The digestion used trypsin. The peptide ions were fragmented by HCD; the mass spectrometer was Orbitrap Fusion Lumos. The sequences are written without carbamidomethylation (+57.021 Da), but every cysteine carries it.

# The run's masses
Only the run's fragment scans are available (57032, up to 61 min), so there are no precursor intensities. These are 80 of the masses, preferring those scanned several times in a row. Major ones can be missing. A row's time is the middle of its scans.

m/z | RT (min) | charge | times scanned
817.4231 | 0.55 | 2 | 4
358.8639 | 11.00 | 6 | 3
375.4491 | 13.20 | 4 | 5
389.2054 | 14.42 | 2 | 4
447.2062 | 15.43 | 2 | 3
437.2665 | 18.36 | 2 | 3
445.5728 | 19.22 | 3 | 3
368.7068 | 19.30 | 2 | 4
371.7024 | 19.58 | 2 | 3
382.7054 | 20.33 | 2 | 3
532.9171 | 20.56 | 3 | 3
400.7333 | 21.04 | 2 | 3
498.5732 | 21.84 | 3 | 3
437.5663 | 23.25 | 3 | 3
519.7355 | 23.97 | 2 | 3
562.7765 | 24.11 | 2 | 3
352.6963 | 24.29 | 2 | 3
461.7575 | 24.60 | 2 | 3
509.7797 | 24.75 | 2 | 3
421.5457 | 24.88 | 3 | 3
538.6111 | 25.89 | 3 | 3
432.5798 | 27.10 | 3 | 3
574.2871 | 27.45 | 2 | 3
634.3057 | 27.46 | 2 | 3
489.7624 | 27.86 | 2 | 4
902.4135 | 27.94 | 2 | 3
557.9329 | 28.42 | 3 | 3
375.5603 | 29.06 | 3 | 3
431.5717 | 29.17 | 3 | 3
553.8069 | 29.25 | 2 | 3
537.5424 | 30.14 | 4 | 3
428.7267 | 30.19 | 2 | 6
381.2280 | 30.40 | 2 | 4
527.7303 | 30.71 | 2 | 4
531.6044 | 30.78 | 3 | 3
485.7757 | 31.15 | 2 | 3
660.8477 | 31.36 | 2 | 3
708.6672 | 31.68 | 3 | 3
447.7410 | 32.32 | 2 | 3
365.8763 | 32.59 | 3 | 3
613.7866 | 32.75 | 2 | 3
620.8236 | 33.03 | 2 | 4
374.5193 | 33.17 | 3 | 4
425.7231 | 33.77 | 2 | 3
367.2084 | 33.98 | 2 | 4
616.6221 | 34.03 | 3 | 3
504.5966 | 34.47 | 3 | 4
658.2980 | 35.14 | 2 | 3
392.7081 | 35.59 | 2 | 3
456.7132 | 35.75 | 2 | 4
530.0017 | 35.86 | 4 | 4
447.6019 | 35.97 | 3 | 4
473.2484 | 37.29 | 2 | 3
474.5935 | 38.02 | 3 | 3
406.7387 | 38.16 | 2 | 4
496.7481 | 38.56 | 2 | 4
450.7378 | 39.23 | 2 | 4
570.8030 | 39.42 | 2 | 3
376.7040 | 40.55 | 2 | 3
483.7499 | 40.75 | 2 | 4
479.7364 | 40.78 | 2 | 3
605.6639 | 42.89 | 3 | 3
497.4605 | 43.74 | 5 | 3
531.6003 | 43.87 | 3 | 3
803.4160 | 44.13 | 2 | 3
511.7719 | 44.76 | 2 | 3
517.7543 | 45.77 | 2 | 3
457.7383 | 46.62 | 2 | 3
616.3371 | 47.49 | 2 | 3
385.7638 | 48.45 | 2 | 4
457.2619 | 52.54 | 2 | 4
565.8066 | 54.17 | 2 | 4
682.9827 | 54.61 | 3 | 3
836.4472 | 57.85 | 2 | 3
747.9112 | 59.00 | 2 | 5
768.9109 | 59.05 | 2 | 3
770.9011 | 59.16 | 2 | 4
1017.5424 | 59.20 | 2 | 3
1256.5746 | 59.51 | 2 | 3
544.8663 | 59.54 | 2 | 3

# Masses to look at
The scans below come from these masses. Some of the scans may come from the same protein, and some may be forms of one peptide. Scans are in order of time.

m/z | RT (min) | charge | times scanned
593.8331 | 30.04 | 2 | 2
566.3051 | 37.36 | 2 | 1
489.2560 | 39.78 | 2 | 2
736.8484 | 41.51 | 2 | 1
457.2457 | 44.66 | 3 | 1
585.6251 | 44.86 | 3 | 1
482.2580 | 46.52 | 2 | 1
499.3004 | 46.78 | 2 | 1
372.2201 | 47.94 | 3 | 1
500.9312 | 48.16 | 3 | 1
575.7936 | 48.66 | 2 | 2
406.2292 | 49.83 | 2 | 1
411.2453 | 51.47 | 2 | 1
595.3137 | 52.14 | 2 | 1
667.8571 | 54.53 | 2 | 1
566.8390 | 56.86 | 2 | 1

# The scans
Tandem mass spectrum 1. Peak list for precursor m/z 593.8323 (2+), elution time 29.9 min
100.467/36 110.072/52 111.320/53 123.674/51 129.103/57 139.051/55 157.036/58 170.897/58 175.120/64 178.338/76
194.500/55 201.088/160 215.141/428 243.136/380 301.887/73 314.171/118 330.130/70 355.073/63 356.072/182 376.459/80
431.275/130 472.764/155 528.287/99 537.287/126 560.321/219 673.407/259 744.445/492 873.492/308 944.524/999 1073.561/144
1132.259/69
Annotation:
  175.120 y1
  201.088 int EA
  215.141 a2
  243.136 b2
  314.171 b3
  330.130 int EAE
  431.275 y3
  472.764 y8^2+
  528.287 y9-H2O^2+
  537.287 y9^2+
  560.321 y4
  673.407 y5
  744.445 y6
  873.492 y7
  944.524 y8
  1073.561 y9
Proposed peptide: LEAEALEQKR
Posterior probability: 99%
Lower-ranked matches: -

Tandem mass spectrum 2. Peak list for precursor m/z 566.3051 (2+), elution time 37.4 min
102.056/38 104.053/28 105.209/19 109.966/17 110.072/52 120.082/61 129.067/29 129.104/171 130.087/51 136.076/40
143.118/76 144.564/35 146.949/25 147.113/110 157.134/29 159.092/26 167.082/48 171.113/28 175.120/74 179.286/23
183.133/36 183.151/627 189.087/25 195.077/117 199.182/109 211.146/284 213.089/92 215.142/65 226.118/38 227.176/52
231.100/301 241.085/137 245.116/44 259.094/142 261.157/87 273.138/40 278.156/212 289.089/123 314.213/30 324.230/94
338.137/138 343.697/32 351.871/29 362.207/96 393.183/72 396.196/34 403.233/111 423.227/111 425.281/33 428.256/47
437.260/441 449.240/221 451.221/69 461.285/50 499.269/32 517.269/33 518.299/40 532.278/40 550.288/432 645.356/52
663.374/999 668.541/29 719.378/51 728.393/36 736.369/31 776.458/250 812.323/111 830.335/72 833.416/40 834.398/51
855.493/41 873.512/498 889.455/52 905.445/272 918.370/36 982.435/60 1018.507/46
Annotation:
  102.056 a1
  129.104 y1-H2O
  130.087 y1-NH3
  147.113 y1
  183.151 int PI-CO
  189.087 int TS
  199.182 int IL-CO
  211.146 int PI
  215.142 int LT
  227.176 int IL
  231.100 a2
  241.085 b2-H2O
  259.094 b2
  261.157 y2
  324.230 int PIL
  338.137 b3-H2O
  362.207 y3
  425.281 int PILT
  428.256 y8-H2O^2+
  437.260 y8^2+
  449.240 y4
  451.221 b4-H2O
  532.278 y5-H2O
  550.288 y5
  663.374 y6
  776.458 y7
  855.493 y8-H2O
  873.512 y8
Proposed peptide: EEPILTSTNK
Posterior probability: 99%
Lower-ranked matches: -

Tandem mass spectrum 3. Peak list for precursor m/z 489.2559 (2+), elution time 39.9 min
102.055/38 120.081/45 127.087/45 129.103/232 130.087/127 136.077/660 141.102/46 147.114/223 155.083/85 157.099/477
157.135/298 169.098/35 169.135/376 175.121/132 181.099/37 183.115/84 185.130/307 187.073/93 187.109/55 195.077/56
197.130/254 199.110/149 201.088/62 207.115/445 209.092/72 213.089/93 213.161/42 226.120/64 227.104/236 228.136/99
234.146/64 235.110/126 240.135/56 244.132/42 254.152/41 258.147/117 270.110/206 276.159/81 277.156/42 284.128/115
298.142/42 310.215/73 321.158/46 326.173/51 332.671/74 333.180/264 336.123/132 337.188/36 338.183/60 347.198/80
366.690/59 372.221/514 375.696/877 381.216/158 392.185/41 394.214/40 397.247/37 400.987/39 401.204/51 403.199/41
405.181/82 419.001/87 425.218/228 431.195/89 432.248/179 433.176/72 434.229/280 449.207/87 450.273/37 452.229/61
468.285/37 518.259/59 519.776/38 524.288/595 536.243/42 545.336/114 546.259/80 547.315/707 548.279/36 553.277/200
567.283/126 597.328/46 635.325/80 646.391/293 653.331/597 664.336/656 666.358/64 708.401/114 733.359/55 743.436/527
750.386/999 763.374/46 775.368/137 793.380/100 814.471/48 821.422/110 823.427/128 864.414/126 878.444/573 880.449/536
Annotation:
  102.055 imm E
  120.081 imm F
  129.103 y1-H2O
  130.087 y1-NH3
  147.114 y1
  157.135 a2
  185.130 b2
  234.146 y2
  332.671 y6^2+
  381.216 y3
  567.283 y5
  664.336 y6
  775.368 y7-H2O
  793.380 y7
  864.414 y8
Proposed peptide: LAEPGEFSK
Posterior probability: 90%
Lower-ranked matches: -

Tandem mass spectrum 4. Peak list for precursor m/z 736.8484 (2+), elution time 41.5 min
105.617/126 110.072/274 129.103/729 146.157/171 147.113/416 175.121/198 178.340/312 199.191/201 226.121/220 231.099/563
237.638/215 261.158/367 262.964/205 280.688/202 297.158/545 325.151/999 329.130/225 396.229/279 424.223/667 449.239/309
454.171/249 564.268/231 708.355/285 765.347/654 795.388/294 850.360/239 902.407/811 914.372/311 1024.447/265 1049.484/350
Annotation:
  110.072 imm H
  129.103 y1-H2O
  147.113 y1
  261.158 y2
  297.158 a3
  325.151 b3
  396.229 a4
  424.223 b4
  449.239 y4
  454.171 int HSND
  564.268 y5
  708.355 b6
  765.347 y7
  795.388 b7
  902.407 y8
  1024.447 b9
  1049.484 y9
Proposed peptide: [Gln->pyro-Glu]-QNVVFHSNDSTNK
Posterior probability: 99%
Lower-ranked matches: -

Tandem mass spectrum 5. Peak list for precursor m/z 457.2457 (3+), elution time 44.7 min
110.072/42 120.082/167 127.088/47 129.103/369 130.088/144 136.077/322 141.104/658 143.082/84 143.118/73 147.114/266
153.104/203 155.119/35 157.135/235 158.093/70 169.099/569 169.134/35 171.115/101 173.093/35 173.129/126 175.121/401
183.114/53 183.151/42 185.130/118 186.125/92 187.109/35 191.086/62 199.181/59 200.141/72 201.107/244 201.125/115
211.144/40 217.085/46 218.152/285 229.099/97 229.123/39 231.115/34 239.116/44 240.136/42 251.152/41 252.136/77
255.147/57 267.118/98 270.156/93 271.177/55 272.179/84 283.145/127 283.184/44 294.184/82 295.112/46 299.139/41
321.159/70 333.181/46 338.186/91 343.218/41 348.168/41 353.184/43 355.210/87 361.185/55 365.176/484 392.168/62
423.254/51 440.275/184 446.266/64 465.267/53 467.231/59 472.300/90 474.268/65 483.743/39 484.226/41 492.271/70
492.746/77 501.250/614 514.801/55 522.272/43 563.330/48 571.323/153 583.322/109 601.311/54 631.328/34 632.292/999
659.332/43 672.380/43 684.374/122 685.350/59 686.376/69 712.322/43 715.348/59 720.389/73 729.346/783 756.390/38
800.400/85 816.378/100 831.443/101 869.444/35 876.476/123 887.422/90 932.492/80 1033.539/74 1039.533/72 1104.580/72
Annotation:
  110.072 imm H
  120.082 imm F
  129.103 y1-H2O
  130.088 y1-NH3
  141.104 a2
  147.114 y1
  169.099 b2
  200.141 y2-H2O
  201.125 y2-NH3
  218.152 y2
  240.136 int APA
  333.181 y3
  446.266 y4
  467.231 int THLD
  583.322 y5
  684.374 y6
  831.443 y7
  932.492 y8
  1033.539 y9
  1104.580 y10
Proposed peptide: PAPATTFTHLDAK
Posterior probability: 99%
Lower-ranked matches: -

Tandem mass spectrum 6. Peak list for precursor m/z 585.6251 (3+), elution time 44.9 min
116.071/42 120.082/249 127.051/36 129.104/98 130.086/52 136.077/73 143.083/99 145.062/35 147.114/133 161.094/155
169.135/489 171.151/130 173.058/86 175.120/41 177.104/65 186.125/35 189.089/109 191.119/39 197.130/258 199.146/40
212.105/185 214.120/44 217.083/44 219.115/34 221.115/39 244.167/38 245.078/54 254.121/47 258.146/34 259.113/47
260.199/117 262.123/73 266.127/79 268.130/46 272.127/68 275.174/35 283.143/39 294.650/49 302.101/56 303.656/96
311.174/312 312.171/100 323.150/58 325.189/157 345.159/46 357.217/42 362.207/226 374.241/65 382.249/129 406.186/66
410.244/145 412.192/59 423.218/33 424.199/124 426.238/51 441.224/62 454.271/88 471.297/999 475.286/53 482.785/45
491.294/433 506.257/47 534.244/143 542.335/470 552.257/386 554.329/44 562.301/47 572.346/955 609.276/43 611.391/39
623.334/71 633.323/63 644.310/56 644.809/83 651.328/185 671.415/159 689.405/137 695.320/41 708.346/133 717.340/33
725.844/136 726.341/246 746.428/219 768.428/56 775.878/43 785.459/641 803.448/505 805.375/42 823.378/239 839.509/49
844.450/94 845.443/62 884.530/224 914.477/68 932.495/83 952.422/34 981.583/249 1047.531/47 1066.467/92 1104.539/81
Annotation:
  120.082 imm F
  129.104 y1-H2O
  130.086 y1-NH3
  147.114 y1
  260.199 y2
  262.123 int GGF
  266.127 b3
  272.127 int VGD
  283.143 int APN
  302.101 int GDE
  323.150 b4
  325.189 int PNL
  357.217 y3-NH3
  374.241 y3
  406.186 b5-H2O
  412.192 b9^2+
  424.199 b5
  454.271 y4-NH3
  471.297 y4
  534.244 b6-H2O
  542.335 y5
  552.257 b6
  623.334 a7
  651.328 b7
  689.405 y6
  708.346 b8
  746.428 y7
  803.448 y8
  823.378 b9
  914.477 y9-H2O
  932.495 y9
  952.422 b10
  1047.531 y10
  1066.467 b12
  1104.539 y11
Proposed peptide: AGHGTQVGDEGGFAPNLK
Posterior probability: 99%
Lower-ranked matches: -
Another precursor seems to contribute: STPVNVPISQK (2+), giving b2 189.089, y2 275.174, y3 362.207, y5 572.346, y6 671.415, y7 785.459, y8 884.530, y9 981.583

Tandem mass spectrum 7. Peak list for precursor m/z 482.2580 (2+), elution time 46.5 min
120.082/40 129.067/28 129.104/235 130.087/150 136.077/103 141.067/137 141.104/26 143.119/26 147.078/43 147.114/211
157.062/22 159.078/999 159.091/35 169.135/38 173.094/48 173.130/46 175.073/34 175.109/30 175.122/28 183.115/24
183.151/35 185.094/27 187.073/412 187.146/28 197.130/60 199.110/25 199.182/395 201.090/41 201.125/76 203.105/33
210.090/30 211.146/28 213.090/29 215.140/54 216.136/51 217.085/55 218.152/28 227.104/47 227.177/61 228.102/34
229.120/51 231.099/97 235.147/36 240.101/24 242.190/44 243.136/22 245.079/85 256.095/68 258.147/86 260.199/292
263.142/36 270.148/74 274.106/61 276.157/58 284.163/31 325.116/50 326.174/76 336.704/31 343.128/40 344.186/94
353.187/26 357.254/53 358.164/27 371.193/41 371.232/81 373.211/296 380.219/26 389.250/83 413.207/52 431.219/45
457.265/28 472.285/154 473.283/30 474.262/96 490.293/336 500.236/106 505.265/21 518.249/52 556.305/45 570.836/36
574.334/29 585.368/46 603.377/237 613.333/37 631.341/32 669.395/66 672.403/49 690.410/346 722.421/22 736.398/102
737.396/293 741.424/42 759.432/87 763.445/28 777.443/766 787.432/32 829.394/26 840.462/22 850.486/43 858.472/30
Annotation:
  129.104 y1-H2O
  130.087 y1-NH3
  147.078 int SS-CO
  147.114 y1
  157.062 int SS-H2O
  159.078 a2
  173.130 int SL-CO
  175.073 int SS
  183.115 int SL-H2O
  187.073 b2
  187.146 int LT-CO
  197.130 int LT-H2O
  201.125 int SL
  203.105 int TE-CO
  213.090 int TE-H2O
  215.140 int LT
  231.099 int TE
  242.190 y2-H2O
  243.136 int EL
  256.095 b3-H2O
  260.199 y2
  274.106 b3
  326.174 int LTE-H2O
  336.704 y6-H2O^2+
  343.128 b4-H2O
  344.186 int LTE
  371.232 y3-H2O
  380.219 y7-H2O^2+
  431.219 int SLTE
  472.285 y4-H2O
  490.293 y4
  585.368 y5-H2O
  603.377 y5
  672.403 y6-H2O
  690.410 y6
  759.432 y7-H2O
  777.443 y7
Proposed peptide: DASSLTELK
Posterior probability: 99%
Lower-ranked matches: -

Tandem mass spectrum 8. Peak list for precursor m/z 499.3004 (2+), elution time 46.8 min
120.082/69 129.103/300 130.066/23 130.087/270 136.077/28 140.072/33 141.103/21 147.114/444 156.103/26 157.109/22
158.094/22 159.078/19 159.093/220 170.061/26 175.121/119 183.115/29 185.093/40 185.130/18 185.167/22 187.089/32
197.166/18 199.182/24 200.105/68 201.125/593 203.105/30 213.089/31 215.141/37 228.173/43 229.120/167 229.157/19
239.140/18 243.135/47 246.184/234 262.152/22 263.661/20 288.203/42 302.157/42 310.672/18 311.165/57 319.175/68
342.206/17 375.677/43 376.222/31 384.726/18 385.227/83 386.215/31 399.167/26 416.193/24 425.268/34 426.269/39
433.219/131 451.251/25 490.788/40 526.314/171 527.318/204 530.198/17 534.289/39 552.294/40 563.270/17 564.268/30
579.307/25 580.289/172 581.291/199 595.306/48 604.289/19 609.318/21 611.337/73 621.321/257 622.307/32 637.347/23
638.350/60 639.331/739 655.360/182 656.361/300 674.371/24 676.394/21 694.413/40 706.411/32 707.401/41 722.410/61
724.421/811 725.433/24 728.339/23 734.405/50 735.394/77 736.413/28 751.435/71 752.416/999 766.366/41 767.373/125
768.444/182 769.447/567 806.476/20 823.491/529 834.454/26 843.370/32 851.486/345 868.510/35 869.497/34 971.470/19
Annotation:
  120.082 imm F
  129.103 y1-H2O
  130.087 y1-NH3
  147.114 y1
  215.141 y4-NH3^2+
  228.173 y2-H2O
  229.157 y2-NH3
  246.184 y2
  311.165 b5-H2O^2+
  451.251 b3
  490.788 parent-NH3^2+
  534.289 b4-H2O
  552.294 b4
  611.337 a5
  621.321 b5-H2O
  622.307 b5-NH3
  639.331 b5
  694.413 y6
  724.421 a6
  734.405 b6-H2O
  735.394 b6-NH3
  752.416 b6
  823.491 a7
  834.454 b7-NH3
  851.486 b7
Proposed peptide: RFFTSIVK
Posterior probability: 99%
Lower-ranked matches: -

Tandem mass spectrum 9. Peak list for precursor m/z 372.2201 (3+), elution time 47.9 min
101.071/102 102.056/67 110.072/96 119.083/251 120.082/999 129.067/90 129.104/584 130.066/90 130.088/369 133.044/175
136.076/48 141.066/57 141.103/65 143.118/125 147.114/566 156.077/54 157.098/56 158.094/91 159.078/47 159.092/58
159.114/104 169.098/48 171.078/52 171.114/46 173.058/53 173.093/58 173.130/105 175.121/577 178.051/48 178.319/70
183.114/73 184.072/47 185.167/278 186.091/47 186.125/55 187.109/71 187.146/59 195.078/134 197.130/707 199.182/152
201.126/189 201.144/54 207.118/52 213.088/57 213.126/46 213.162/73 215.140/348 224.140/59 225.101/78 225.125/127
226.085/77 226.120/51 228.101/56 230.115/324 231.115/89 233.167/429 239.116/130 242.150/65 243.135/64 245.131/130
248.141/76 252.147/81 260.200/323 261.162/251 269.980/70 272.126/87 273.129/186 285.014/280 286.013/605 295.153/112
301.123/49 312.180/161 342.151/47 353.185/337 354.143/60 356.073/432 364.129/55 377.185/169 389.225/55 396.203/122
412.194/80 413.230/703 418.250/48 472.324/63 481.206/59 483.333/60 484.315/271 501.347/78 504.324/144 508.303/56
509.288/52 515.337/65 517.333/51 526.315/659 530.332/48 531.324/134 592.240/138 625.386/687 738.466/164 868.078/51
Annotation:
  101.071 imm Q
  110.072 imm H
  120.082 imm F
  158.094 y1-NH3
  175.121 y1
  207.118 y3^2+
  213.088 b2-NH3
  230.115 b2
  295.153 y2-NH3
  312.180 y2
  377.185 b3
  389.225 int QFL
  396.203 y3-NH3
  413.230 y3
  508.303 y4-H2O
  509.288 y4-NH3
  526.315 y4
  625.386 y5
  738.466 y6
Proposed peptide: TQFLVITHR
Posterior probability: 99%
Lower-ranked matches: -

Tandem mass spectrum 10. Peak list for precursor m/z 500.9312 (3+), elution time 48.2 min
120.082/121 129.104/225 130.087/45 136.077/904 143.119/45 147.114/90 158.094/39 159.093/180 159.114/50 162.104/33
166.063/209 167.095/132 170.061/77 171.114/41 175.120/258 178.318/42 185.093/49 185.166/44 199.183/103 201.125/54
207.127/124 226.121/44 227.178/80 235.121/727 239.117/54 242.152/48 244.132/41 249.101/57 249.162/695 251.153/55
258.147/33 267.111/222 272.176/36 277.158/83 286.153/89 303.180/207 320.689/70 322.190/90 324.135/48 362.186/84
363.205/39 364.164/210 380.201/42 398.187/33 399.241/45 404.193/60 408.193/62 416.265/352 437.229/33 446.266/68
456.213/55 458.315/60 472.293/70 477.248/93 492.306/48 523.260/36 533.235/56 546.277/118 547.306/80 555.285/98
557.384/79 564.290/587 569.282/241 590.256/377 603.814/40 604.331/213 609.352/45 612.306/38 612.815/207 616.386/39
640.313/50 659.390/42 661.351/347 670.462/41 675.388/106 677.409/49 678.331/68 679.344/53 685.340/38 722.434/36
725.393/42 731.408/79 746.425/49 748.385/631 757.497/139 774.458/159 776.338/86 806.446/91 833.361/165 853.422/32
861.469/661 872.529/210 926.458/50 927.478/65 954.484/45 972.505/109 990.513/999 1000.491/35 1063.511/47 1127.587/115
Annotation:
  136.077 imm Y
  158.094 y1-NH3
  175.120 y1
  201.125 int LS
  207.127 int PH-CO
  235.121 int PH
  239.117 int HE-CO
  242.152 int IQ
  249.101 int HE-H2O
  249.162 a2
  258.147 int LSG
  267.111 int HE
  277.158 b2
  286.153 y2-NH3
  303.180 y2
  364.164 int PHE
  398.187 int YPH
  399.241 y3-NH3
  416.265 y3
  477.248 int PHEL
  547.306 y4
  555.285 y10-H2O^2+
  564.290 y10^2+
  603.814 y11-H2O^2+
  604.331 y5
  612.815 y11^2+
  640.313 b5
  661.351 y6
  685.340 y12-H2O^2+
  748.385 y7
  861.469 y8
  954.484 b9
  972.505 y9-H2O
  990.513 y9
Proposed peptide: LYPHELSGGMIQR
Posterior probability: 99%
Lower-ranked matches: -

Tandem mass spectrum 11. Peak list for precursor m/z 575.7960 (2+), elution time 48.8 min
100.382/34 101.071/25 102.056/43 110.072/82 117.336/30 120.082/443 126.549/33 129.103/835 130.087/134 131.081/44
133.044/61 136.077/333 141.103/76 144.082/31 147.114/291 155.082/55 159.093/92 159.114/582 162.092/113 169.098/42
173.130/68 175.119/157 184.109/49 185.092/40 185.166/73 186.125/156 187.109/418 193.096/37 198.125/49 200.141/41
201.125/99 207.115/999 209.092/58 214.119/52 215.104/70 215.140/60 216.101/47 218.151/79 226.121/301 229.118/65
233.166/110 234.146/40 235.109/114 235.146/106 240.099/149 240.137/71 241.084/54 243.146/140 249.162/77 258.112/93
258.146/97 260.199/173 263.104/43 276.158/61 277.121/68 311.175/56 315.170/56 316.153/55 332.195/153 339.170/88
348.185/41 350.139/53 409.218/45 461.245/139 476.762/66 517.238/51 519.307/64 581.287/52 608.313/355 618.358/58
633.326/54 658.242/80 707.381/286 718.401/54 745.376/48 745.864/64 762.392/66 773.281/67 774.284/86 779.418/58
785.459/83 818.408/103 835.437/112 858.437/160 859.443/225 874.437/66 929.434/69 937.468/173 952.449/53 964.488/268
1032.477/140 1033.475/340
Annotation:
  101.071 imm Q
  102.056 imm E
  120.082 imm F
  129.103 y1-H2O
  130.087 y1-NH3
  147.114 y1
  159.114 a2
  169.098 b2-H2O
  187.109 b2
  200.141 y2-H2O
  201.125 y2-NH3
  218.151 y2
  315.170 y3-NH3
  316.153 b3
  332.195 y3
  409.218 y7-H2O^2+
  461.245 y4
  608.313 y5
  707.381 y6
  818.408 y7-NH3
  835.437 y7
  964.488 y8
Proposed peptide: SVEQVFENAK
Posterior probability: 99%
Lower-ranked matches: -

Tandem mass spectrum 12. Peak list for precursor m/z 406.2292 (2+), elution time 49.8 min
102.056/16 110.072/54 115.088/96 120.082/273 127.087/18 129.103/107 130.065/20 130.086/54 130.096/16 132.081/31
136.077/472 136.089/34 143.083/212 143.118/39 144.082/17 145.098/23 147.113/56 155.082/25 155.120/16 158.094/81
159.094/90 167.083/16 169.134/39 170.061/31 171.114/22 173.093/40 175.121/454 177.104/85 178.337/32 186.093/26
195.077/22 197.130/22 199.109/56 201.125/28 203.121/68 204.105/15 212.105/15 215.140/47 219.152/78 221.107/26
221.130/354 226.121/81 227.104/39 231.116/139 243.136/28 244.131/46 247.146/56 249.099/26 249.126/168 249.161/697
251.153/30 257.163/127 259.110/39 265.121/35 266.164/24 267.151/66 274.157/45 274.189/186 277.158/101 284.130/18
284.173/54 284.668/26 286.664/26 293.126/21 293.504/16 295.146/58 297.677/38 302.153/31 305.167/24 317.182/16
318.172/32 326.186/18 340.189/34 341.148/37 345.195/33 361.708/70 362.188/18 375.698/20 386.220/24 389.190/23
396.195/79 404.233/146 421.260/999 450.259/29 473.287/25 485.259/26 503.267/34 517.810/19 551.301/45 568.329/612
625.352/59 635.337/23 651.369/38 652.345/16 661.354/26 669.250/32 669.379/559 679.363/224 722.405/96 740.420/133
Annotation:
  115.088 a2
  120.082 imm F
  143.083 b2
  145.098 int AT-CO
  155.082 int AT-H2O
  158.094 y1-NH3
  173.093 int AT
  175.121 y1
  219.152 int FV-CO
  221.130 int TF-CO
  226.121 b3-H2O
  231.116 int TF-H2O
  244.131 b3
  247.146 int FV
  249.126 int TF
  257.163 y2-NH3
  267.151 int FF-CO
  274.189 y2
  284.668 y4^2+
  295.146 int FF
  326.186 y5-H2O^2+
  361.708 y6-H2O^2+
  396.195 int TFF
  404.233 y3-NH3
  421.260 y3
  551.301 y4-NH3
  568.329 y4
  651.369 y5-H2O
  652.345 y5-NH3
  669.379 y5
  722.405 y6-H2O
  740.420 y6
Proposed peptide: AATFFVR
Posterior probability: 99%
Lower-ranked matches: -

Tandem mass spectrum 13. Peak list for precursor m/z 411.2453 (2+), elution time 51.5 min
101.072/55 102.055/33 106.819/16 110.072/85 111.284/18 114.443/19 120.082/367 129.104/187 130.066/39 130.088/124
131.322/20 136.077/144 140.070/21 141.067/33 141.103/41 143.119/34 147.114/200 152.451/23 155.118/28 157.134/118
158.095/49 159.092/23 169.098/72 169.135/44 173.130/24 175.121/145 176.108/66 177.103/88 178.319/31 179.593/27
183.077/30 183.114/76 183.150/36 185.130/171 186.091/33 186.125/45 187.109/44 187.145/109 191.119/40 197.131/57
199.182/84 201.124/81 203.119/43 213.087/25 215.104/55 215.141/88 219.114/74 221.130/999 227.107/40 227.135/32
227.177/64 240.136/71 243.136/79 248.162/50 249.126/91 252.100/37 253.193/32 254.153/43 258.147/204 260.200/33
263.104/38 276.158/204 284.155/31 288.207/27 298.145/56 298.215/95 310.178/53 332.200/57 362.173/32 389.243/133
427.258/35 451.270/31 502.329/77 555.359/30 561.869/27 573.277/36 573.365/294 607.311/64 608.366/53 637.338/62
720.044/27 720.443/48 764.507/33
Annotation:
  102.055 imm E
  120.082 imm F
  129.104 y1-H2O
  130.088 y1-NH3
  147.114 y1
  157.134 int AL-CO
  185.130 int AL
  191.119 int FA-CO
  199.182 int LI-CO
  215.141 int IE-CO
  219.114 int FA
  221.130 a2
  227.177 int LI
  243.136 int IE
  249.126 b2
  258.147 y2-H2O
  276.158 y2
  298.215 int ALI
  332.200 int FAL
  389.243 y3
  427.258 int ALIE
  502.329 y4
  555.359 y5-H2O
  573.365 y5
  720.443 y6
Proposed peptide: TFALIEK
Posterior probability: 99%
Lower-ranked matches: -

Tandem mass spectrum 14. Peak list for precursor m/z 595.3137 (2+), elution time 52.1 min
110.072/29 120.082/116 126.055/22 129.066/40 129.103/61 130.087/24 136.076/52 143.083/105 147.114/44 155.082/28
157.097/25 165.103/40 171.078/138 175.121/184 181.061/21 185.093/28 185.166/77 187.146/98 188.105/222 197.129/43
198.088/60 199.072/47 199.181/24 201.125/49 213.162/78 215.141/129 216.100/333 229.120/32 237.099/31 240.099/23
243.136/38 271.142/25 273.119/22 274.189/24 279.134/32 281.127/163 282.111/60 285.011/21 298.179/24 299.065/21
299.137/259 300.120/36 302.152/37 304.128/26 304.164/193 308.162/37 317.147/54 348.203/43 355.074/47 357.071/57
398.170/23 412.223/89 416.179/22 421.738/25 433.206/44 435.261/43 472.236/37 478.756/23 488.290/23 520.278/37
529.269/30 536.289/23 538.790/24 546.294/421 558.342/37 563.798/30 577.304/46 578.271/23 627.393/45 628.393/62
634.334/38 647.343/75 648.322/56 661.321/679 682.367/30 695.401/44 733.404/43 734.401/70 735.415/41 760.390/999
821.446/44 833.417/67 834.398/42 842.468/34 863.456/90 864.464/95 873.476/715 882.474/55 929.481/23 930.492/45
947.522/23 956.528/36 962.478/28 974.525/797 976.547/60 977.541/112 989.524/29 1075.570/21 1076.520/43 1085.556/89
Annotation:
  175.121 y1
  185.166 int LV-CO
  187.146 int TL-CO
  188.105 a2
  197.129 int TL-H2O
  198.088 b2-H2O
  199.072 b2-NH3
  201.125 int DL-CO
  213.162 int LV
  215.141 int TL
  216.100 b2
  229.120 int DL
  243.136 int LQ[Deamidated]
  299.137 b3-H2O
  300.120 b3-NH3
  304.164 y2
  317.147 b3
  412.223 b4-H2O
  416.179 y3-NH3
  433.206 y3
  478.756 y8-H2O^2+
  529.269 y4-NH3
  546.294 y4
  661.321 y5
  760.390 y6
  873.476 y7
  974.525 y8
  1075.570 y9
Proposed peptide: NTTLVDLQ[Deamidated]ER
Posterior probability: 99%
Lower-ranked matches: -

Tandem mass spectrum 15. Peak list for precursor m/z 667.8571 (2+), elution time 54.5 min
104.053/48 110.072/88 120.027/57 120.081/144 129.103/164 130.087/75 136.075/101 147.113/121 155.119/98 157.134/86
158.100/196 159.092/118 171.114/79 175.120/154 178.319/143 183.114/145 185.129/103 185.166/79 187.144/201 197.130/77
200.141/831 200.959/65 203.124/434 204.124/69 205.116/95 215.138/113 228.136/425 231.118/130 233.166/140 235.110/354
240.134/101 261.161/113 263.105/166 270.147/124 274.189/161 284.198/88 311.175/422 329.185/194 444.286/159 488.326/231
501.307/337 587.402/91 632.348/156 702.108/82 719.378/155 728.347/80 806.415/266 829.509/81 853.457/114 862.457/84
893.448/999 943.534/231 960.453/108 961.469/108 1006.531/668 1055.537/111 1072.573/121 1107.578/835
Annotation:
  104.053 imm M
  129.103 y1-H2O
  130.087 y1-NH3
  147.113 y1
  200.141 a2
  228.136 b2
  311.175 b3-H2O
  329.185 b3
  444.286 y4
  501.307 y5
  632.348 y6
  719.378 y7
  806.415 y8
  893.448 y9
  1006.531 y10
  1107.578 y11
Proposed peptide: NLTISSSMGPSIK
Posterior probability: 99%
Lower-ranked matches: -

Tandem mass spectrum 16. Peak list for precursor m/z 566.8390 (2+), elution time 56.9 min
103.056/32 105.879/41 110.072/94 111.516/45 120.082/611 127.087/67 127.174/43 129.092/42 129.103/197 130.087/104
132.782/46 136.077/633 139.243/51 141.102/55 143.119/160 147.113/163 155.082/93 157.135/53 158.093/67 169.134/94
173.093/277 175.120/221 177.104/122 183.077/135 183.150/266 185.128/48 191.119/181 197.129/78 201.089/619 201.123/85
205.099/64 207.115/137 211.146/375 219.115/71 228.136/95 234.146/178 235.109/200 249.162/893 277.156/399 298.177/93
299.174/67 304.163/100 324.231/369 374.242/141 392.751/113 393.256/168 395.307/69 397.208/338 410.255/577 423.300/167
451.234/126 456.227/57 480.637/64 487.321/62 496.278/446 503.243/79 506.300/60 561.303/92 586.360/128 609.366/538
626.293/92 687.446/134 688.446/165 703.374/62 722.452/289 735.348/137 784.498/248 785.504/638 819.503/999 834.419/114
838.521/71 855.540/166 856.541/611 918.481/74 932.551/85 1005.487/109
Annotation:
  129.103 y1-H2O
  130.087 y1-NH3
  136.077 imm Y
  147.113 y1
  173.093 a2
  183.077 b2-H2O
  201.089 b2
  234.146 y2
  324.231 int LPL
  397.208 y3
  410.255 y7^2+
  423.300 int PLIV
  496.278 y4
  506.300 b5-H2O
  586.360 int PLIVY
  609.366 y5
  722.452 y6
  819.503 y7
Proposed peptide: EALPLIVYSK
Posterior probability: 99%
Lower-ranked matches: -

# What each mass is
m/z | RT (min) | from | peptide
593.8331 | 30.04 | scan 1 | LEAEALEQKR
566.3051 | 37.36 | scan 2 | EEPILTSTNK
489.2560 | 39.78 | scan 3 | LAEPGEFSK
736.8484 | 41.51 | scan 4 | [Gln->pyro-Glu]-QNVVFHSNDSTNK
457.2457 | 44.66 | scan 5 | PAPATTFTHLDAK
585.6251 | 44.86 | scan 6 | AGHGTQVGDEGGFAPNLK
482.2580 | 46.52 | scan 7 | DASSLTELK
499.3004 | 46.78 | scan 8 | RFFTSIVK
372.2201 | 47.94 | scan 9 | TQFLVITHR
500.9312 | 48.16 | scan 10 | LYPHELSGGMIQR
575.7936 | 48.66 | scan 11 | SVEQVFENAK
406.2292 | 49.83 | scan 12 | AATFFVR
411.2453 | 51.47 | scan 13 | TFALIEK
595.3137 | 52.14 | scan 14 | NTTLVDLQ[Deamidated]ER
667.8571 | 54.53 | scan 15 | NLTISSSMGPSIK
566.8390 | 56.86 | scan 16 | EALPLIVYSK